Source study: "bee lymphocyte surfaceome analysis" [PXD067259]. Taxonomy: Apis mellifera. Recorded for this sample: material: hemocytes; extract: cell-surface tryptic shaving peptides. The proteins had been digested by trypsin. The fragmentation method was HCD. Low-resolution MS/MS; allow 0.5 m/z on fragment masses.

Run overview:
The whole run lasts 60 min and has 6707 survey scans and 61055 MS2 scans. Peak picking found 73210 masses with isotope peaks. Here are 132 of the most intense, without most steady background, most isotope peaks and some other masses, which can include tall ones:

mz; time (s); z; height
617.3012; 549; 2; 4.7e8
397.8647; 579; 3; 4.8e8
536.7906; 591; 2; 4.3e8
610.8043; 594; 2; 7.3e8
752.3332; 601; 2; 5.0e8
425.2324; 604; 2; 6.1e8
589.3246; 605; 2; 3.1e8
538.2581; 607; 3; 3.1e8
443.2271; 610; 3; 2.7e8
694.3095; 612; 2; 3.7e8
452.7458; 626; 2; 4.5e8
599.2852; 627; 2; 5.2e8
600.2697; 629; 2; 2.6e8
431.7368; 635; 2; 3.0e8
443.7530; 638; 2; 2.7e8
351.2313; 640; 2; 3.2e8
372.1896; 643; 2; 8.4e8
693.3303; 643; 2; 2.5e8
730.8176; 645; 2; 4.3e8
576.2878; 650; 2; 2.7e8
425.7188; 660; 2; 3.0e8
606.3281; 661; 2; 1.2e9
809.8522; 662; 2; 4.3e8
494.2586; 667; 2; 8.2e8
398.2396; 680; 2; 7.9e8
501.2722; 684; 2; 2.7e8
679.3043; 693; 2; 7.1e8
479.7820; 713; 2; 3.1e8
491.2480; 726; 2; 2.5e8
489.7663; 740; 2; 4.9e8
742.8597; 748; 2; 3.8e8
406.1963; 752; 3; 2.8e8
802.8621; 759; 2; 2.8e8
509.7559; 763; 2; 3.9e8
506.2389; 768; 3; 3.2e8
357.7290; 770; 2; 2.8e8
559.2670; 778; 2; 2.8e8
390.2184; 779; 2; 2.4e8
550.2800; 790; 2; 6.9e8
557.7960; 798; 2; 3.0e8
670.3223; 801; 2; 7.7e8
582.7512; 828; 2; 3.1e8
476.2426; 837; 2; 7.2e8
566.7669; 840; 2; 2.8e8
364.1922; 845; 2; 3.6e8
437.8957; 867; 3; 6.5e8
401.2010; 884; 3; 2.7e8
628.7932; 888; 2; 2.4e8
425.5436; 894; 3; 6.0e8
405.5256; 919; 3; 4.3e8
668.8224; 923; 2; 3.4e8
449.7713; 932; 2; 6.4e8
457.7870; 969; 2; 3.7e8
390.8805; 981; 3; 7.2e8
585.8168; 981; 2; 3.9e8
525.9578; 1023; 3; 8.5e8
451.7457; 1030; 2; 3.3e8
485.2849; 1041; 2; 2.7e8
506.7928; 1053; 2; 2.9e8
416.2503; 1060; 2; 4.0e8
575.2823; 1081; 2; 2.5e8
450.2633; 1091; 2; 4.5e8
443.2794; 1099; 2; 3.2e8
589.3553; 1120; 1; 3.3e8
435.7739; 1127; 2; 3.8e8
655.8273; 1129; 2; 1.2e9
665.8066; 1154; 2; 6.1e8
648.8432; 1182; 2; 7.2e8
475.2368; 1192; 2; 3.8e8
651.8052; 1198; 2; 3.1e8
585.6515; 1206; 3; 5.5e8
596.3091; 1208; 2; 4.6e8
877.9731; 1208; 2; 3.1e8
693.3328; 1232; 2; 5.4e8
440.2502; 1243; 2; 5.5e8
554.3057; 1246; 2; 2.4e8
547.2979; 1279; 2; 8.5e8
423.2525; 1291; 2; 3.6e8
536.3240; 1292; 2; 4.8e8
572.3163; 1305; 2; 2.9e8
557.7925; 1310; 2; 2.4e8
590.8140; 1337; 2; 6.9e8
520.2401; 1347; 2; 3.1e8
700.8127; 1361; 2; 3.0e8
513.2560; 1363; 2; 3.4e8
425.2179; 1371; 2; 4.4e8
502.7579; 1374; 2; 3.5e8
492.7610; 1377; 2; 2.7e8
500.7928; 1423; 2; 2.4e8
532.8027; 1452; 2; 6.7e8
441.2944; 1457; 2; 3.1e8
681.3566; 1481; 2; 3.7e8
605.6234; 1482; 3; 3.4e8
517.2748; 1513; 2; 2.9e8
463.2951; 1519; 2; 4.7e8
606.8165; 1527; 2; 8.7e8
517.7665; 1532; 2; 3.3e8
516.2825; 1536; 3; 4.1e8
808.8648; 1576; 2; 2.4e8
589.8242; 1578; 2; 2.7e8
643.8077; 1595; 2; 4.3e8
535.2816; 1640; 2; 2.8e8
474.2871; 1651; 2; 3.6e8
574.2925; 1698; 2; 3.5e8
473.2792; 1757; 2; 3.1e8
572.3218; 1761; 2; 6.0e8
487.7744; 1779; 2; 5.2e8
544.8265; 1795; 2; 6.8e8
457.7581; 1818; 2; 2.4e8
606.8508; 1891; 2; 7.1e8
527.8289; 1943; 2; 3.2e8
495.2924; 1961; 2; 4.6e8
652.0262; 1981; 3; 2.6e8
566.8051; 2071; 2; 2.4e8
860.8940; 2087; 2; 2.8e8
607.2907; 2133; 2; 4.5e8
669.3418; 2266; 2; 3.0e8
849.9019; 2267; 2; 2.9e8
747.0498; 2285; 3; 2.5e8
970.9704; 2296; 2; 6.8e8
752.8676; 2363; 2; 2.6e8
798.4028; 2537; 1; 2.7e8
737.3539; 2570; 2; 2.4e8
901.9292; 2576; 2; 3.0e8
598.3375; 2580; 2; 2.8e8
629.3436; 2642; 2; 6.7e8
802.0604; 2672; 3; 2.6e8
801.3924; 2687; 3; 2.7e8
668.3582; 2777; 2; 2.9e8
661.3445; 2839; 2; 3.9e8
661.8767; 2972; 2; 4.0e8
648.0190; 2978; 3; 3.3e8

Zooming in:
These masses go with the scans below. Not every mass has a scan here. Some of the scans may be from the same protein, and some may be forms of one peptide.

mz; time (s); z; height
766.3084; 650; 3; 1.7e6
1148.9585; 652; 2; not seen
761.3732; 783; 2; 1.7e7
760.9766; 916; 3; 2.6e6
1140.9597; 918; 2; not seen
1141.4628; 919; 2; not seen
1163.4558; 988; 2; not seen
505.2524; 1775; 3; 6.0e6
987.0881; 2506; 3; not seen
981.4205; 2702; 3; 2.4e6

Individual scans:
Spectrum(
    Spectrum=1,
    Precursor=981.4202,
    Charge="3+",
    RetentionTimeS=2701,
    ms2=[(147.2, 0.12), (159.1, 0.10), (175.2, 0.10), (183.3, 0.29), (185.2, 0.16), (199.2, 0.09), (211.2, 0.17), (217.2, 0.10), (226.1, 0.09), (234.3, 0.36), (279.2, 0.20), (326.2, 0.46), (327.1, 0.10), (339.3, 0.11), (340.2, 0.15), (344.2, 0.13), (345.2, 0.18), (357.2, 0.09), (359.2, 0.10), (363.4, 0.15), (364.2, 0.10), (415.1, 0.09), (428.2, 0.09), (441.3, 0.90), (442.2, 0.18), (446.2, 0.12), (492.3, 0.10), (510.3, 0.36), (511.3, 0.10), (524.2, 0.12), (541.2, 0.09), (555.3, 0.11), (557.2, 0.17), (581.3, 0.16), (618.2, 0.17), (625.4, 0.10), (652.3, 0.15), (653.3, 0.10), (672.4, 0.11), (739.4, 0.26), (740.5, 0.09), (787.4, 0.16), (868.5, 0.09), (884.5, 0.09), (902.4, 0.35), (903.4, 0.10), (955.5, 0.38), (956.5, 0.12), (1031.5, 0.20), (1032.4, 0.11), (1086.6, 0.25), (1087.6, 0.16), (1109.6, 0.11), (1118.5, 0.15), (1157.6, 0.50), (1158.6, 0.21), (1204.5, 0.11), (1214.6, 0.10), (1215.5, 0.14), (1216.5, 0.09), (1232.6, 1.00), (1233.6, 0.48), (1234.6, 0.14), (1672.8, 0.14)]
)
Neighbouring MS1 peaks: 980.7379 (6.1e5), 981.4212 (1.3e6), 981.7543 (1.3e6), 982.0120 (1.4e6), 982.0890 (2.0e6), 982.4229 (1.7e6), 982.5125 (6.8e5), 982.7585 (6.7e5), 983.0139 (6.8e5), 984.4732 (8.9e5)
Best candidate: VRGEDDDDESNPLDDIAMSESAAFESK
Certainty: 99%
From: Uncharacterized protein LOC409665 isoform X1 (LOC409665, A0A7M7MUX1)
Fragment ions: 1232.6: b11, 1157.6: y11, 1233.6: b11 13C, 955.5: y9, 510.3: y4, 234.3: y2, 902.4: b8, 739.4: y7, 1086.6: y10, 1158.6: y11 13C, 279.2: b5(2+), 1031.5: b9, 345.2: y3-H2O, 557.2: b5, 581.3: y5, 787.4: b7, 1087.6: y10 13C, 652.3: y6, 1118.5: b10, 363.4: y3, 1215.5: b11-NH3, 1672.8: b15, 147.2: y1, 672.4: b6, 1204.5: a11, 1032.4: b9 13C, 511.3: y4 13C, 1214.6: b11-H2O, 903.4: b8 13C, 217.2: y2-NH3, 492.3: y4-H2O, 1216.5: b11-NH3 13C, 868.5: y8, 740.5: y7 13C, 884.5: b16-H2O(2+) or b8-H2O

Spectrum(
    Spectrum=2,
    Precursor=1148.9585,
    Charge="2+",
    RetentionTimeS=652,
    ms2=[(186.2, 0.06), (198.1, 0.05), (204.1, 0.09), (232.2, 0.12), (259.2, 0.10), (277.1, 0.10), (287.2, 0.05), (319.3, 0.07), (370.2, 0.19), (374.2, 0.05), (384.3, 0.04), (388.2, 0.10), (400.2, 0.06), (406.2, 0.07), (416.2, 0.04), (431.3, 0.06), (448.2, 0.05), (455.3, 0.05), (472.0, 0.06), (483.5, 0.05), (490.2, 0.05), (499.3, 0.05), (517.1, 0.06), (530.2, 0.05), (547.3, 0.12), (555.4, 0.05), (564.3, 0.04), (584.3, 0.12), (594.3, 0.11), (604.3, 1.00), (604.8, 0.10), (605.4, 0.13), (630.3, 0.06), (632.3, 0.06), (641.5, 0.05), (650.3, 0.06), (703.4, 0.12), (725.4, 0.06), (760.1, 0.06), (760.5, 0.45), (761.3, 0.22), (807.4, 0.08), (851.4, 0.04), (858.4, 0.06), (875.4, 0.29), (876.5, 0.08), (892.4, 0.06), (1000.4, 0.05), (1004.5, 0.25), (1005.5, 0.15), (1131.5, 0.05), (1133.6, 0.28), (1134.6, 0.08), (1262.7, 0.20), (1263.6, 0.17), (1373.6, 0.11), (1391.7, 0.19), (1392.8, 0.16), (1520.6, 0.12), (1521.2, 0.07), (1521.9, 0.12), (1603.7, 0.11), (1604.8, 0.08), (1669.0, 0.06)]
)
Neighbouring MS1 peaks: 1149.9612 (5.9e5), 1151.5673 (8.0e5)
Best candidate: LDGGGTEM[Oxidation]EEEEEDGVGGGNSGR
Certainty: 99%
From: Uncharacterized protein LOC409665 isoform X1 (LOC409665, A0A7M7MUX1)
Fragment ions: 604.3: y7, 760.5: y9, 875.4: y10, 1133.6: y12, 1004.5: y11, 761.3: y9 13C, 1262.7: y13, 1391.7: y14, 1263.6: y13 13C, 1392.8: y14 13C, 1005.5: y11 13C, 703.4: y8, 1520.6: y15, 232.2: y2, 547.3: y6, 1373.6: y14-H2O, 876.5: y10 13C, 1134.6: y12 13C, 319.3: y3, 858.4: y10-NH3, 630.3: b7, 400.2: b5, 490.2: y5, 483.5: b6-H2O, 416.2: y4-NH3

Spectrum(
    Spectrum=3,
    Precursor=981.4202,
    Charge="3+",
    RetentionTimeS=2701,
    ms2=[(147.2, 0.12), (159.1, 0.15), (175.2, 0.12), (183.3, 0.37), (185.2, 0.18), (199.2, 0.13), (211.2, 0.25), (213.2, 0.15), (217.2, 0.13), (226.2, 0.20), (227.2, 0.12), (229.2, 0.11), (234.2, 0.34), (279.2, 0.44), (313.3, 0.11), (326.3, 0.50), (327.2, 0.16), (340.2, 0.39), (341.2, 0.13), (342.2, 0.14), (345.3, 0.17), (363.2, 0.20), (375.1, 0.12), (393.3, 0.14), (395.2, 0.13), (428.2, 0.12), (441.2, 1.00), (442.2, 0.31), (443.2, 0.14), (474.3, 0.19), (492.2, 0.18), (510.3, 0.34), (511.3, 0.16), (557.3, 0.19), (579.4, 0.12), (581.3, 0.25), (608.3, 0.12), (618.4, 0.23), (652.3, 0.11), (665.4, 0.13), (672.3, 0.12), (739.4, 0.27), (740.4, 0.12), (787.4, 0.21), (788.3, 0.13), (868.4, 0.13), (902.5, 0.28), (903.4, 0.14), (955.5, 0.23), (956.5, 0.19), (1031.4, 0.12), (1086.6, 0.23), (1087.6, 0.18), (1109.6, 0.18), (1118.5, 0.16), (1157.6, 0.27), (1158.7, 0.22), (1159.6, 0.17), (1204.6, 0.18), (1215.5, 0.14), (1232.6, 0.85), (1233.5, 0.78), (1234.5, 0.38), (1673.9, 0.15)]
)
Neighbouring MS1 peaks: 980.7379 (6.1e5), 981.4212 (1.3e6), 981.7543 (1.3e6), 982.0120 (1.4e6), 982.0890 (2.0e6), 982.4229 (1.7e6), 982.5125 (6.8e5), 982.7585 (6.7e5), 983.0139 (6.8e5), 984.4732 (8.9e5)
Same precursor as scan 1 and at about the same time. The peaks in common include that scan's y4, y5, y6, y7, y8, y9, y10 and y11.
Best candidate: VRGEDDDDESNPLDDIAMSESAAFESK
Certainty: 99%
From: Uncharacterized protein LOC409665 isoform X1 (LOC409665, A0A7M7MUX1)
Fragment ions: 1232.6: b11, 1233.5: b11 13C, 279.2: b5(2+), 234.2: y2, 510.3: y4, 902.5: b8, 739.4: y7, 1157.6: y11, 581.3: y5, 955.5: y9, 1086.6: y10, 1158.7: y11 13C, 787.4: b7, 363.2: y3, 557.3: b5, 1087.6: y10 13C, 492.2: y4-H2O, 345.3: y3-H2O, 1118.5: b10, 1215.5: b11-NH3, 903.4: b8 13C, 665.4: b12(2+), 217.2: y2-NH3, 788.3: b7 13C, 868.4: y8, 740.4: y7 13C, 1031.4: b9, 672.3: b6, 147.2: y1, 579.4: y11(2+), 652.3: y6, 313.3: b3

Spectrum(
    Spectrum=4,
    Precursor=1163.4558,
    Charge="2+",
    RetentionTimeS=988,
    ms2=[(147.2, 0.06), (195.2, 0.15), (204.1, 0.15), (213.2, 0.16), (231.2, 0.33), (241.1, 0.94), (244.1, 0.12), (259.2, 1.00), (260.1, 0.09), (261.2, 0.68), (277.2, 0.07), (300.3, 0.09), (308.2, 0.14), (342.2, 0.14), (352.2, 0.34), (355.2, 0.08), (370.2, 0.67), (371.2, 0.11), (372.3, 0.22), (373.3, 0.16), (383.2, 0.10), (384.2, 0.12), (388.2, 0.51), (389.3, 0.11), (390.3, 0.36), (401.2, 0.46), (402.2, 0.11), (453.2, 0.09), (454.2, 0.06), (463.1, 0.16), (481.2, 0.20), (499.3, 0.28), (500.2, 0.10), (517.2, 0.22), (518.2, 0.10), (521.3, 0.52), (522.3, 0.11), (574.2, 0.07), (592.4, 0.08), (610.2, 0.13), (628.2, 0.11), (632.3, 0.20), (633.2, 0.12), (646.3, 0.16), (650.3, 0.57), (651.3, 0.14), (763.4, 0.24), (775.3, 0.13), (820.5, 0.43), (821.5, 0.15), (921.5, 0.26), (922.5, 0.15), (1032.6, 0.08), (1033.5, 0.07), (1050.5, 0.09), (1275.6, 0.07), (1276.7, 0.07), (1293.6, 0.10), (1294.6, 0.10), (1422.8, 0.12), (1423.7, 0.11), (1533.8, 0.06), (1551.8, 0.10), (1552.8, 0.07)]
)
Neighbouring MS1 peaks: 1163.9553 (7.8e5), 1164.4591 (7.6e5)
Best candidate: EEEEEEEEENETGIEMEGGK
Certainty: 99%
From: Uncharacterized protein LOC409665 isoform X1 (LOC409665, A0A7M7MUX1)
Fragment ions: 259.2: b2, 241.1: b2-H2O, 261.2: y3, 370.2: b3-H2O, 650.3: y6, 521.3: y5, 388.2: b3, 820.5: y8, 390.3: y4, 231.2: a2, 499.3: b4-H2O, 921.5: y9, 763.4: y7, 517.2: b4, 632.3: y6-H2O, 646.3: b5, 204.1: y2, 922.5: y9 13C, 821.5: y8 13C, 651.3: y6 13C, 775.3: b6, 244.1: y3-NH3, 1422.8: y13, 628.2: b5-H2O, 1423.7: y13 13C, 371.2: b3-H2O 13C, 389.3: b3 13C, 522.3: y5 13C, 1294.6: y12 13C, 1551.8: y14, 500.2: b4-H2O 13C, 1293.6: y12, 518.2: b4 13C, 1050.5: y10, 1032.6: y10-H2O, 1552.8: y14 13C, 1275.6: y12-H2O, 1533.8: y14-H2O, 147.2: y1

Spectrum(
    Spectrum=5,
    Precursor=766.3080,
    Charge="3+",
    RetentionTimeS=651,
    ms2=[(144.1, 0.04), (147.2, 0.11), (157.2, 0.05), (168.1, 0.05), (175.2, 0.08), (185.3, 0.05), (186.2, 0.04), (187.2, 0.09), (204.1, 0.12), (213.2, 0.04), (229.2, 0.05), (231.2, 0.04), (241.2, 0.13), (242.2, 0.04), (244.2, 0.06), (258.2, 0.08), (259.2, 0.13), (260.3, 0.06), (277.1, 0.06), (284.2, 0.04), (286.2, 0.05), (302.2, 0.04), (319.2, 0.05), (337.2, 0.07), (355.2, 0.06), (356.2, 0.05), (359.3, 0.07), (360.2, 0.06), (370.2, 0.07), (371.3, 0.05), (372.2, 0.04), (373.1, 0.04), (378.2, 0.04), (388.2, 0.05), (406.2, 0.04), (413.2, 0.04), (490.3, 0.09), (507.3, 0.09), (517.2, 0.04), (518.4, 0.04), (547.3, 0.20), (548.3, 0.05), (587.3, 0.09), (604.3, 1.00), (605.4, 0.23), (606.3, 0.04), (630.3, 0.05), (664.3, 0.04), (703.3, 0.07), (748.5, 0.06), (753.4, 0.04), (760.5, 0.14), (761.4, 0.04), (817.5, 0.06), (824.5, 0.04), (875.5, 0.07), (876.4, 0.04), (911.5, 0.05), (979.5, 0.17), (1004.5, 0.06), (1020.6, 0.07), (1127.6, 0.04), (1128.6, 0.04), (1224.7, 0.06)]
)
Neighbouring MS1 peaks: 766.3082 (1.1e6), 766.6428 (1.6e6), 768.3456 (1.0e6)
Same neutral mass as scan 2, at another charge and at about the same time. The peaks in common include scan 2's b7, y3, y5, y6, y7, y9, y10 and y11.
Best candidate: LDGGGTEM[Oxidation]EEEEEDGVGGGNSGR
Certainty: 99%
From: Uncharacterized protein LOC409665 isoform X1 (LOC409665, A0A7M7MUX1)
Fragment ions: 604.3: y7, 605.4: y7 13C, 547.3: y6, 760.5: y9, 587.3: y7-NH3, 490.3: y5, 258.2: a3, 175.2: y1, 875.5: y10, 1004.5: y11, 229.2: b2, 548.3: y6 13C, 630.3: b7, 157.2: y1-H2O, 319.2: y3, 286.2: b3, 302.2: y3-NH3, 761.4: y9 13C, 876.4: y10 13C

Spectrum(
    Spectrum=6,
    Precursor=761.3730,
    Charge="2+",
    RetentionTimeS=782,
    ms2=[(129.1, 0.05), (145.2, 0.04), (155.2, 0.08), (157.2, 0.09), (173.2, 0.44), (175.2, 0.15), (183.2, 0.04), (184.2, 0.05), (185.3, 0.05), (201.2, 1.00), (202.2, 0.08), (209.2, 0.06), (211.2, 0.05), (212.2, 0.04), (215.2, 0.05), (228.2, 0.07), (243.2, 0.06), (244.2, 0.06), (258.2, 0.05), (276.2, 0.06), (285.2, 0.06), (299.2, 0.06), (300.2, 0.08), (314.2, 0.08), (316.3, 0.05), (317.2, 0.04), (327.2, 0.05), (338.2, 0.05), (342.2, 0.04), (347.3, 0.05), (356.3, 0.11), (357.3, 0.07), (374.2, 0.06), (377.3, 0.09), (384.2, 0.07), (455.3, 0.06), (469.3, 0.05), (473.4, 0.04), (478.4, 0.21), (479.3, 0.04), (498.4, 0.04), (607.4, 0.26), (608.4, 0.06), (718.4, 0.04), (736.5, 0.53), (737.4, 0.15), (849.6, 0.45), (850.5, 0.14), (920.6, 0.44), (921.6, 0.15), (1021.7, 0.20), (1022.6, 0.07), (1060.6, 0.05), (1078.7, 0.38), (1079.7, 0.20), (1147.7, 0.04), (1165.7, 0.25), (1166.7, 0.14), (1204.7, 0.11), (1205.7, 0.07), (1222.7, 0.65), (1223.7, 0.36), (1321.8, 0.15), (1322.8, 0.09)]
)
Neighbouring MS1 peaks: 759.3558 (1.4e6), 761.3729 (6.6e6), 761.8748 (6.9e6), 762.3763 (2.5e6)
Best candidate: AEVGSGTAIEETTTR
Certainty: 99%
From: Uncharacterized protein LOC409665 isoform X1 (LOC409665, A0A7M7MUX1)
Fragment ions: 201.2: b2, 1222.7: y12, 736.5: y6, 849.6: y7, 920.6: y8, 173.2: a2, 1078.7: y10, 1223.7: y12 13C, 607.4: y5, 1165.7: y11, 478.4: y4, 1021.7: y9, 1079.7: y10 13C, 921.6: y8 13C, 1321.8: y13, 737.4: y6 13C, 175.2: y1, 850.5: y7 13C, 1166.7: y11 13C, 1204.7: y12-H2O, 1322.8: y13 13C, 157.2: y1-H2O, 377.3: y3, 300.2: b3, 1022.6: y9 13C, 357.3: b4, 276.2: y2, 608.4: y5 13C, 258.2: y2-H2O, 1060.6: y10-H2O, 184.2: b2-NH3, 479.3: y4 13C, 473.4: a6, 183.2: b2-H2O, 1147.7: y11-H2O

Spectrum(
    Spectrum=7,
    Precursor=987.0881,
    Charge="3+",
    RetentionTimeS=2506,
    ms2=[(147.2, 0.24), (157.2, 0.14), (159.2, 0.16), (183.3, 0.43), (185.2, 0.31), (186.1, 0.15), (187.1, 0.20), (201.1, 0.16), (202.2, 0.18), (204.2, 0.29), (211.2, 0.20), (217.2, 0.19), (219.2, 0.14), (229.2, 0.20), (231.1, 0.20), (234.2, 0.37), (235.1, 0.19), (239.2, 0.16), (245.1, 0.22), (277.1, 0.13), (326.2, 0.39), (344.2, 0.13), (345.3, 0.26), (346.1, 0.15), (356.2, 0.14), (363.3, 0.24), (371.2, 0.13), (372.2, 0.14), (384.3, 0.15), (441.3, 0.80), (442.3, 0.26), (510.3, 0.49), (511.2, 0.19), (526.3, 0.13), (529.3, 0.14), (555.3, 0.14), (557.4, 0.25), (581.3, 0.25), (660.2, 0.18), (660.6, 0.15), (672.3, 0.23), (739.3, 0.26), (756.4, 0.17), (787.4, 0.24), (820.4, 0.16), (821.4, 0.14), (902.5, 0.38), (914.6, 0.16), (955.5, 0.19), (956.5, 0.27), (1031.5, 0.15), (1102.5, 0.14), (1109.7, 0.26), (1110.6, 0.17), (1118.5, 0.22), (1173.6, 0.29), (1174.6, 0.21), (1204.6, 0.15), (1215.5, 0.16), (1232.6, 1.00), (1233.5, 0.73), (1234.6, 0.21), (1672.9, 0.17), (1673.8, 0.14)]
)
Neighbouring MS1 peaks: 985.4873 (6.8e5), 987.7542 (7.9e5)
Best candidate: VRGEDDDDESNPLDDIAM[Oxidation]SESAAFESK at M+1
Certainty: 99%
From: Uncharacterized protein LOC409665 isoform X1 (LOC409665, A0A7M7MUX1)
Fragment ions: 1232.6: b11, 1233.5: b11 13C, 510.3: y4, 902.5: b8, 234.2: y2, 1173.6: y11, 345.3: y3-H2O, 739.3: y7, 557.4: b5, 581.3: y5, 787.4: b7, 147.2: y1, 363.3: y3, 672.3: b6, 1118.5: b10, 1174.6: y11 13C, 511.2: y4 13C, 217.2: y2-NH3, 955.5: y9, 1215.5: b11-NH3, 239.2: b2-NH3, 1031.5: b9, 157.2: b3(2+), 1102.5: y10

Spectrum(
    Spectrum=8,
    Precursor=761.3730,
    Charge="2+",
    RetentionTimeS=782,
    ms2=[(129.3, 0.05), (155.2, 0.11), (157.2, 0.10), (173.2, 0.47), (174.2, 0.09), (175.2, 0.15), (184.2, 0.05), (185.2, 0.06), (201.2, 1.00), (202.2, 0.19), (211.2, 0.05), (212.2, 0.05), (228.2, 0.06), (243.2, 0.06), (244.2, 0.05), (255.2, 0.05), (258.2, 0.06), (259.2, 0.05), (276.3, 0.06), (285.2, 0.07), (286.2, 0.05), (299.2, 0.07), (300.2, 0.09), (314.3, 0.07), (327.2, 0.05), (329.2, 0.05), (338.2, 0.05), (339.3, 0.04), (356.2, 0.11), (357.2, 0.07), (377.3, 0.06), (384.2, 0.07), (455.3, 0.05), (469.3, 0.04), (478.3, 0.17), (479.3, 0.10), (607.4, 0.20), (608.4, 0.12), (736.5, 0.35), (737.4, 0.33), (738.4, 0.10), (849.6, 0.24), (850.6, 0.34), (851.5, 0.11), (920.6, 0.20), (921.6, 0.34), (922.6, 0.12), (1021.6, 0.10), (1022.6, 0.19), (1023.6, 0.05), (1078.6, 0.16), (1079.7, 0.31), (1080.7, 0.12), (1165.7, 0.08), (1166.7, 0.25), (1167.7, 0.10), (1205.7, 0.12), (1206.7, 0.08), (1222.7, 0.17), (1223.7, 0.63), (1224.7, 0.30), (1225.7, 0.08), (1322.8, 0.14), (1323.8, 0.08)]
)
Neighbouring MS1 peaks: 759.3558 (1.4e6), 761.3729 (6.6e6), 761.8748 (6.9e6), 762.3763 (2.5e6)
The same precursor as scan 6 and at about the same time. Shared peaks include that scan's y5, y6, y7, y8, y9, y10, y11 and y12.
Best candidate: AEVGSGTAIEETTTR
Certainty: 99%
From: Uncharacterized protein LOC409665 isoform X1 (LOC409665, A0A7M7MUX1)
Fragment ions: 201.2: b2, 173.2: a2, 736.5: y6, 849.6: y7, 920.6: y8, 607.4: y5, 1222.7: y12, 478.3: y4, 1078.6: y10, 175.2: y1, 1205.7: y12-NH3, 1021.6: y9, 157.2: y1-H2O, 300.2: b3, 1206.7: y12-NH3 13C, 1165.7: y11, 377.3: y3, 258.2: y2-H2O, 276.3: y2, 184.2: b2-NH3, 329.2: a4

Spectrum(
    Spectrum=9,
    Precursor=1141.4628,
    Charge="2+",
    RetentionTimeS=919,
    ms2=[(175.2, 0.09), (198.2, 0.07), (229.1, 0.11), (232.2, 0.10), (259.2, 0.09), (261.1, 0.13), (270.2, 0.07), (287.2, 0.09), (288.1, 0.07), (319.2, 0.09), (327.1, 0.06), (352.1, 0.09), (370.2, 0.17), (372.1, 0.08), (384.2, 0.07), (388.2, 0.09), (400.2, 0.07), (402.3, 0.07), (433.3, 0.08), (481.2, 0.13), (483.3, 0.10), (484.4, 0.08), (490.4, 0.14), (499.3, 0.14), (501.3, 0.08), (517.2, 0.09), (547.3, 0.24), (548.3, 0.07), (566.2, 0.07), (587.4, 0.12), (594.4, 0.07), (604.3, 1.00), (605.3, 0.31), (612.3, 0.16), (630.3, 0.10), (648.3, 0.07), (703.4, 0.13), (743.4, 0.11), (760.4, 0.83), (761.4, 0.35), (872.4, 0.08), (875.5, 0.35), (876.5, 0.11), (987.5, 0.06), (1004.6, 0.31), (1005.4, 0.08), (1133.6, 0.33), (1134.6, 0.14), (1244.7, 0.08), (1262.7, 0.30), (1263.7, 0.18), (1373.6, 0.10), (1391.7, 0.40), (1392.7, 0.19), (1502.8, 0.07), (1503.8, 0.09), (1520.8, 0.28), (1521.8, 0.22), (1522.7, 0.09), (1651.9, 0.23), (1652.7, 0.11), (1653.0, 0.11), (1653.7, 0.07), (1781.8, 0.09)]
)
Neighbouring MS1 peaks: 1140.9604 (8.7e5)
Best candidate: LDGGGTEMEEEEEDGVGGGNSGR at M+1
Certainty: 99%
From: Uncharacterized protein LOC409665 isoform X1 (LOC409665, A0A7M7MUX1)
Fragment ions: 604.3: y7, 760.4: y9, 1391.7: y14, 875.5: y10, 1133.6: y12, 605.3: y7 13C, 1004.6: y11, 1262.7: y13, 1520.8: y15, 547.3: y6, 1651.9: y16, 1521.8: y15 13C, 1392.7: y14 13C, 1263.7: y13 13C, 612.3: b7-H2O, 490.4: y5, 1134.6: y12 13C, 703.4: y8, 587.4: y7-NH3, 876.5: y10 13C, 229.1: b2, 743.4: b8-H2O, 1373.6: y14-H2O, 232.2: y2, 630.3: b7, 483.3: b6-H2O, 175.2: y1, 1503.8: b14-H2O or y15-NH3, 319.2: y3, 433.3: y4, 1244.7: y13-H2O, 1005.4: y11 13C, 872.4: b9-H2O, 501.3: b6, 1502.8: y15-H2O, 548.3: y6 13C, 400.2: b5, 987.5: y11-NH3

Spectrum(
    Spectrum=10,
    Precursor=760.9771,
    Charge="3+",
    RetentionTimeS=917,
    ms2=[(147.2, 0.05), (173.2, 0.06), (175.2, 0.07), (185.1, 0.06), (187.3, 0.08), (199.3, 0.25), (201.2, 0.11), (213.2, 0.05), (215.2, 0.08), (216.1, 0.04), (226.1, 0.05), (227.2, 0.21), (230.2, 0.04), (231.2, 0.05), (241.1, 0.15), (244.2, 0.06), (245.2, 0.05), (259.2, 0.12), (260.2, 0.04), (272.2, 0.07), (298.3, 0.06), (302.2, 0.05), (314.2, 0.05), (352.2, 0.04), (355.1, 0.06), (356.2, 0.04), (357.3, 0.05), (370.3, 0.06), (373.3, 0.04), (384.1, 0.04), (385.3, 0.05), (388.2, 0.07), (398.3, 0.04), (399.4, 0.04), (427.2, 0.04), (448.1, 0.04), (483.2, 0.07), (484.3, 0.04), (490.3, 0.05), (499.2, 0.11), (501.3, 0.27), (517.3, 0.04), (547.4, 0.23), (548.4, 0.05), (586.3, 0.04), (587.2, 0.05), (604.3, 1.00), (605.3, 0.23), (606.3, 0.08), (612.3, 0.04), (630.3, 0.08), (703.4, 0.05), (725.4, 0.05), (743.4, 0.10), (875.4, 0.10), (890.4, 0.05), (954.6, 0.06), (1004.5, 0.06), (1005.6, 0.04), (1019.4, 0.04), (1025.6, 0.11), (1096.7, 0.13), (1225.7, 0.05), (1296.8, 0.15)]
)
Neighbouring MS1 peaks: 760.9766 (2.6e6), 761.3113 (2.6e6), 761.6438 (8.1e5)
Relative to scan 5, the neutral mass is about 15.99 Da lighter. Shared peaks include that scan's b7, y1, y5, y6, y7, y10 and y11.
Best candidate: LDGGGTEMEEEEEDGVGGGNSGR
Certainty: 99%
From: Uncharacterized protein LOC409665 isoform X1 (LOC409665, A0A7M7MUX1)
Fragment ions: 604.3: y7, 501.3: b6, 605.3: y7 13C, 547.4: y6, 201.2: a2, 1025.6: b21(2+), 875.4: y10, 743.4: b8-H2O or y9-NH3, 215.2: y2-NH3, 630.3: b7, 483.2: b6-H2O, 175.2: y1, 1004.5: y11, 490.3: y5, 890.4: b9, 548.4: y6 13C, 703.4: y8, 302.2: y3-NH3, 1019.4: b10, 1005.6: y11 13C, 352.2: y8(2+), 612.3: b7-H2O, 586.3: y7-H2O

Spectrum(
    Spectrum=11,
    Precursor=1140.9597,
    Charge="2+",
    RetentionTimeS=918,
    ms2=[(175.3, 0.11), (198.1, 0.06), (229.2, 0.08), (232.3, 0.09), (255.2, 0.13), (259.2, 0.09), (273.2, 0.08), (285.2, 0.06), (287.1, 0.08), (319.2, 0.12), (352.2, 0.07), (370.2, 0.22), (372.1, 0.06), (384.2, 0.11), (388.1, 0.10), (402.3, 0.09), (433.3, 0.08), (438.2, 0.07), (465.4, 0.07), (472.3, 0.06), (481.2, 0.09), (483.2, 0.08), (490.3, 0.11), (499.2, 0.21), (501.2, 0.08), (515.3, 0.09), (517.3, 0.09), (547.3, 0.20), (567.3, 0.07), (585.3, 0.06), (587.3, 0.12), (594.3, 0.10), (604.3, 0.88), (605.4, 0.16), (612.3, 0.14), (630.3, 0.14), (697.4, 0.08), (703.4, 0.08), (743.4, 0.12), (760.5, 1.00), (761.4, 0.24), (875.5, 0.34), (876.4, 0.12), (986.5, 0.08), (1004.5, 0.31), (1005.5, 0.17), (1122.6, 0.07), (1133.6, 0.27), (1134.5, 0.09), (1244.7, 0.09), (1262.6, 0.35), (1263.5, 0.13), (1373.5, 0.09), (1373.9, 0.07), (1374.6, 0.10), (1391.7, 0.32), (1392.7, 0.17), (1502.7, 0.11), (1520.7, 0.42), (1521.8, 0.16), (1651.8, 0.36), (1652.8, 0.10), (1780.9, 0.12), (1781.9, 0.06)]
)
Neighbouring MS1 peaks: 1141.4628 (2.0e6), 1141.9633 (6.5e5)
Same neutral mass as scan 10, in a different charge state and at about the same time. The peaks in common include that scan's b7, y1, y5, y6, y7, y8, y10 and y11.
Best candidate: LDGGGTEMEEEEEDGVGGGNSGR
Certainty: 99%
From: Uncharacterized protein LOC409665 isoform X1 (LOC409665, A0A7M7MUX1)
Fragment ions: 760.5: y9, 604.3: y7, 1520.7: y15, 1651.8: y16, 1262.6: y13, 875.5: y10, 1391.7: y14, 1004.5: y11, 1133.6: y12, 761.4: b8, 547.3: y6, 1392.7: y14 13C, 1005.5: y11 13C, 1521.8: y15 13C, 605.4: y7 13C, 612.3: b7-H2O, 630.3: b7, 1263.5: y13 13C, 587.3: y7-NH3, 743.4: b8-H2O, 1780.9: y17, 876.4: y10 13C, 319.2: y3, 1502.7: y15-H2O, 175.3: y1, 490.3: y5, 1652.8: y16 13C, 1374.6: y14-NH3, 1134.5: y12 13C, 1244.7: y13-H2O, 232.3: y2, 501.2: b6, 703.4: y8, 229.2: b2, 986.5: y11-H2O, 483.2: b6-H2O, 433.3: y4, 567.3: y12(2+), 1373.9: y14-H2O, 472.3: y5-H2O, 1781.9: y17 13C

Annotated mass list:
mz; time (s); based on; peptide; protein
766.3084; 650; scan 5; LDGGGTEM[Oxidation]EEEEEDGVGGGNSGR; Uncharacterized protein LOC409665 isoform X1 (A0A7M7MUX1)
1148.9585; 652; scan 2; LDGGGTEM[Oxidation]EEEEEDGVGGGNSGR; Uncharacterized protein LOC409665 isoform X1 (A0A7M7MUX1)
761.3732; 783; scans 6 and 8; AEVGSGTAIEETTTR; Uncharacterized protein LOC409665 isoform X1 (A0A7M7MUX1)
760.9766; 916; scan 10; LDGGGTEMEEEEEDGVGGGNSGR; Uncharacterized protein LOC409665 isoform X1 (A0A7M7MUX1)
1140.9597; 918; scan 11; LDGGGTEMEEEEEDGVGGGNSGR; Uncharacterized protein LOC409665 isoform X1 (A0A7M7MUX1)
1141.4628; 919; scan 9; LDGGGTEMEEEEEDGVGGGNSGR at M+1; Uncharacterized protein LOC409665 isoform X1 (A0A7M7MUX1)
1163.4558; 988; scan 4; EEEEEEEEENETGIEMEGGK; Uncharacterized protein LOC409665 isoform X1 (A0A7M7MUX1)
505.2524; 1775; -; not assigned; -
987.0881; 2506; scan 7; VRGEDDDDESNPLDDIAM[Oxidation]SESAAFESK at M+1; Uncharacterized protein LOC409665 isoform X1 (A0A7M7MUX1)
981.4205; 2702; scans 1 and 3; VRGEDDDDESNPLDDIAMSESAAFESK; Uncharacterized protein LOC409665 isoform X1 (A0A7M7MUX1)

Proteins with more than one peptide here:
- Scans 1, 2, 3, 4, 5, 6, 7, 8, 9, 10 and 11: 4 peptides of Uncharacterized protein LOC409665 isoform X1 (LOC409665, A0A7M7MUX1). These scans cover residues 124-143, 223-237, 323-345 and 396-422 of its 1625 residues.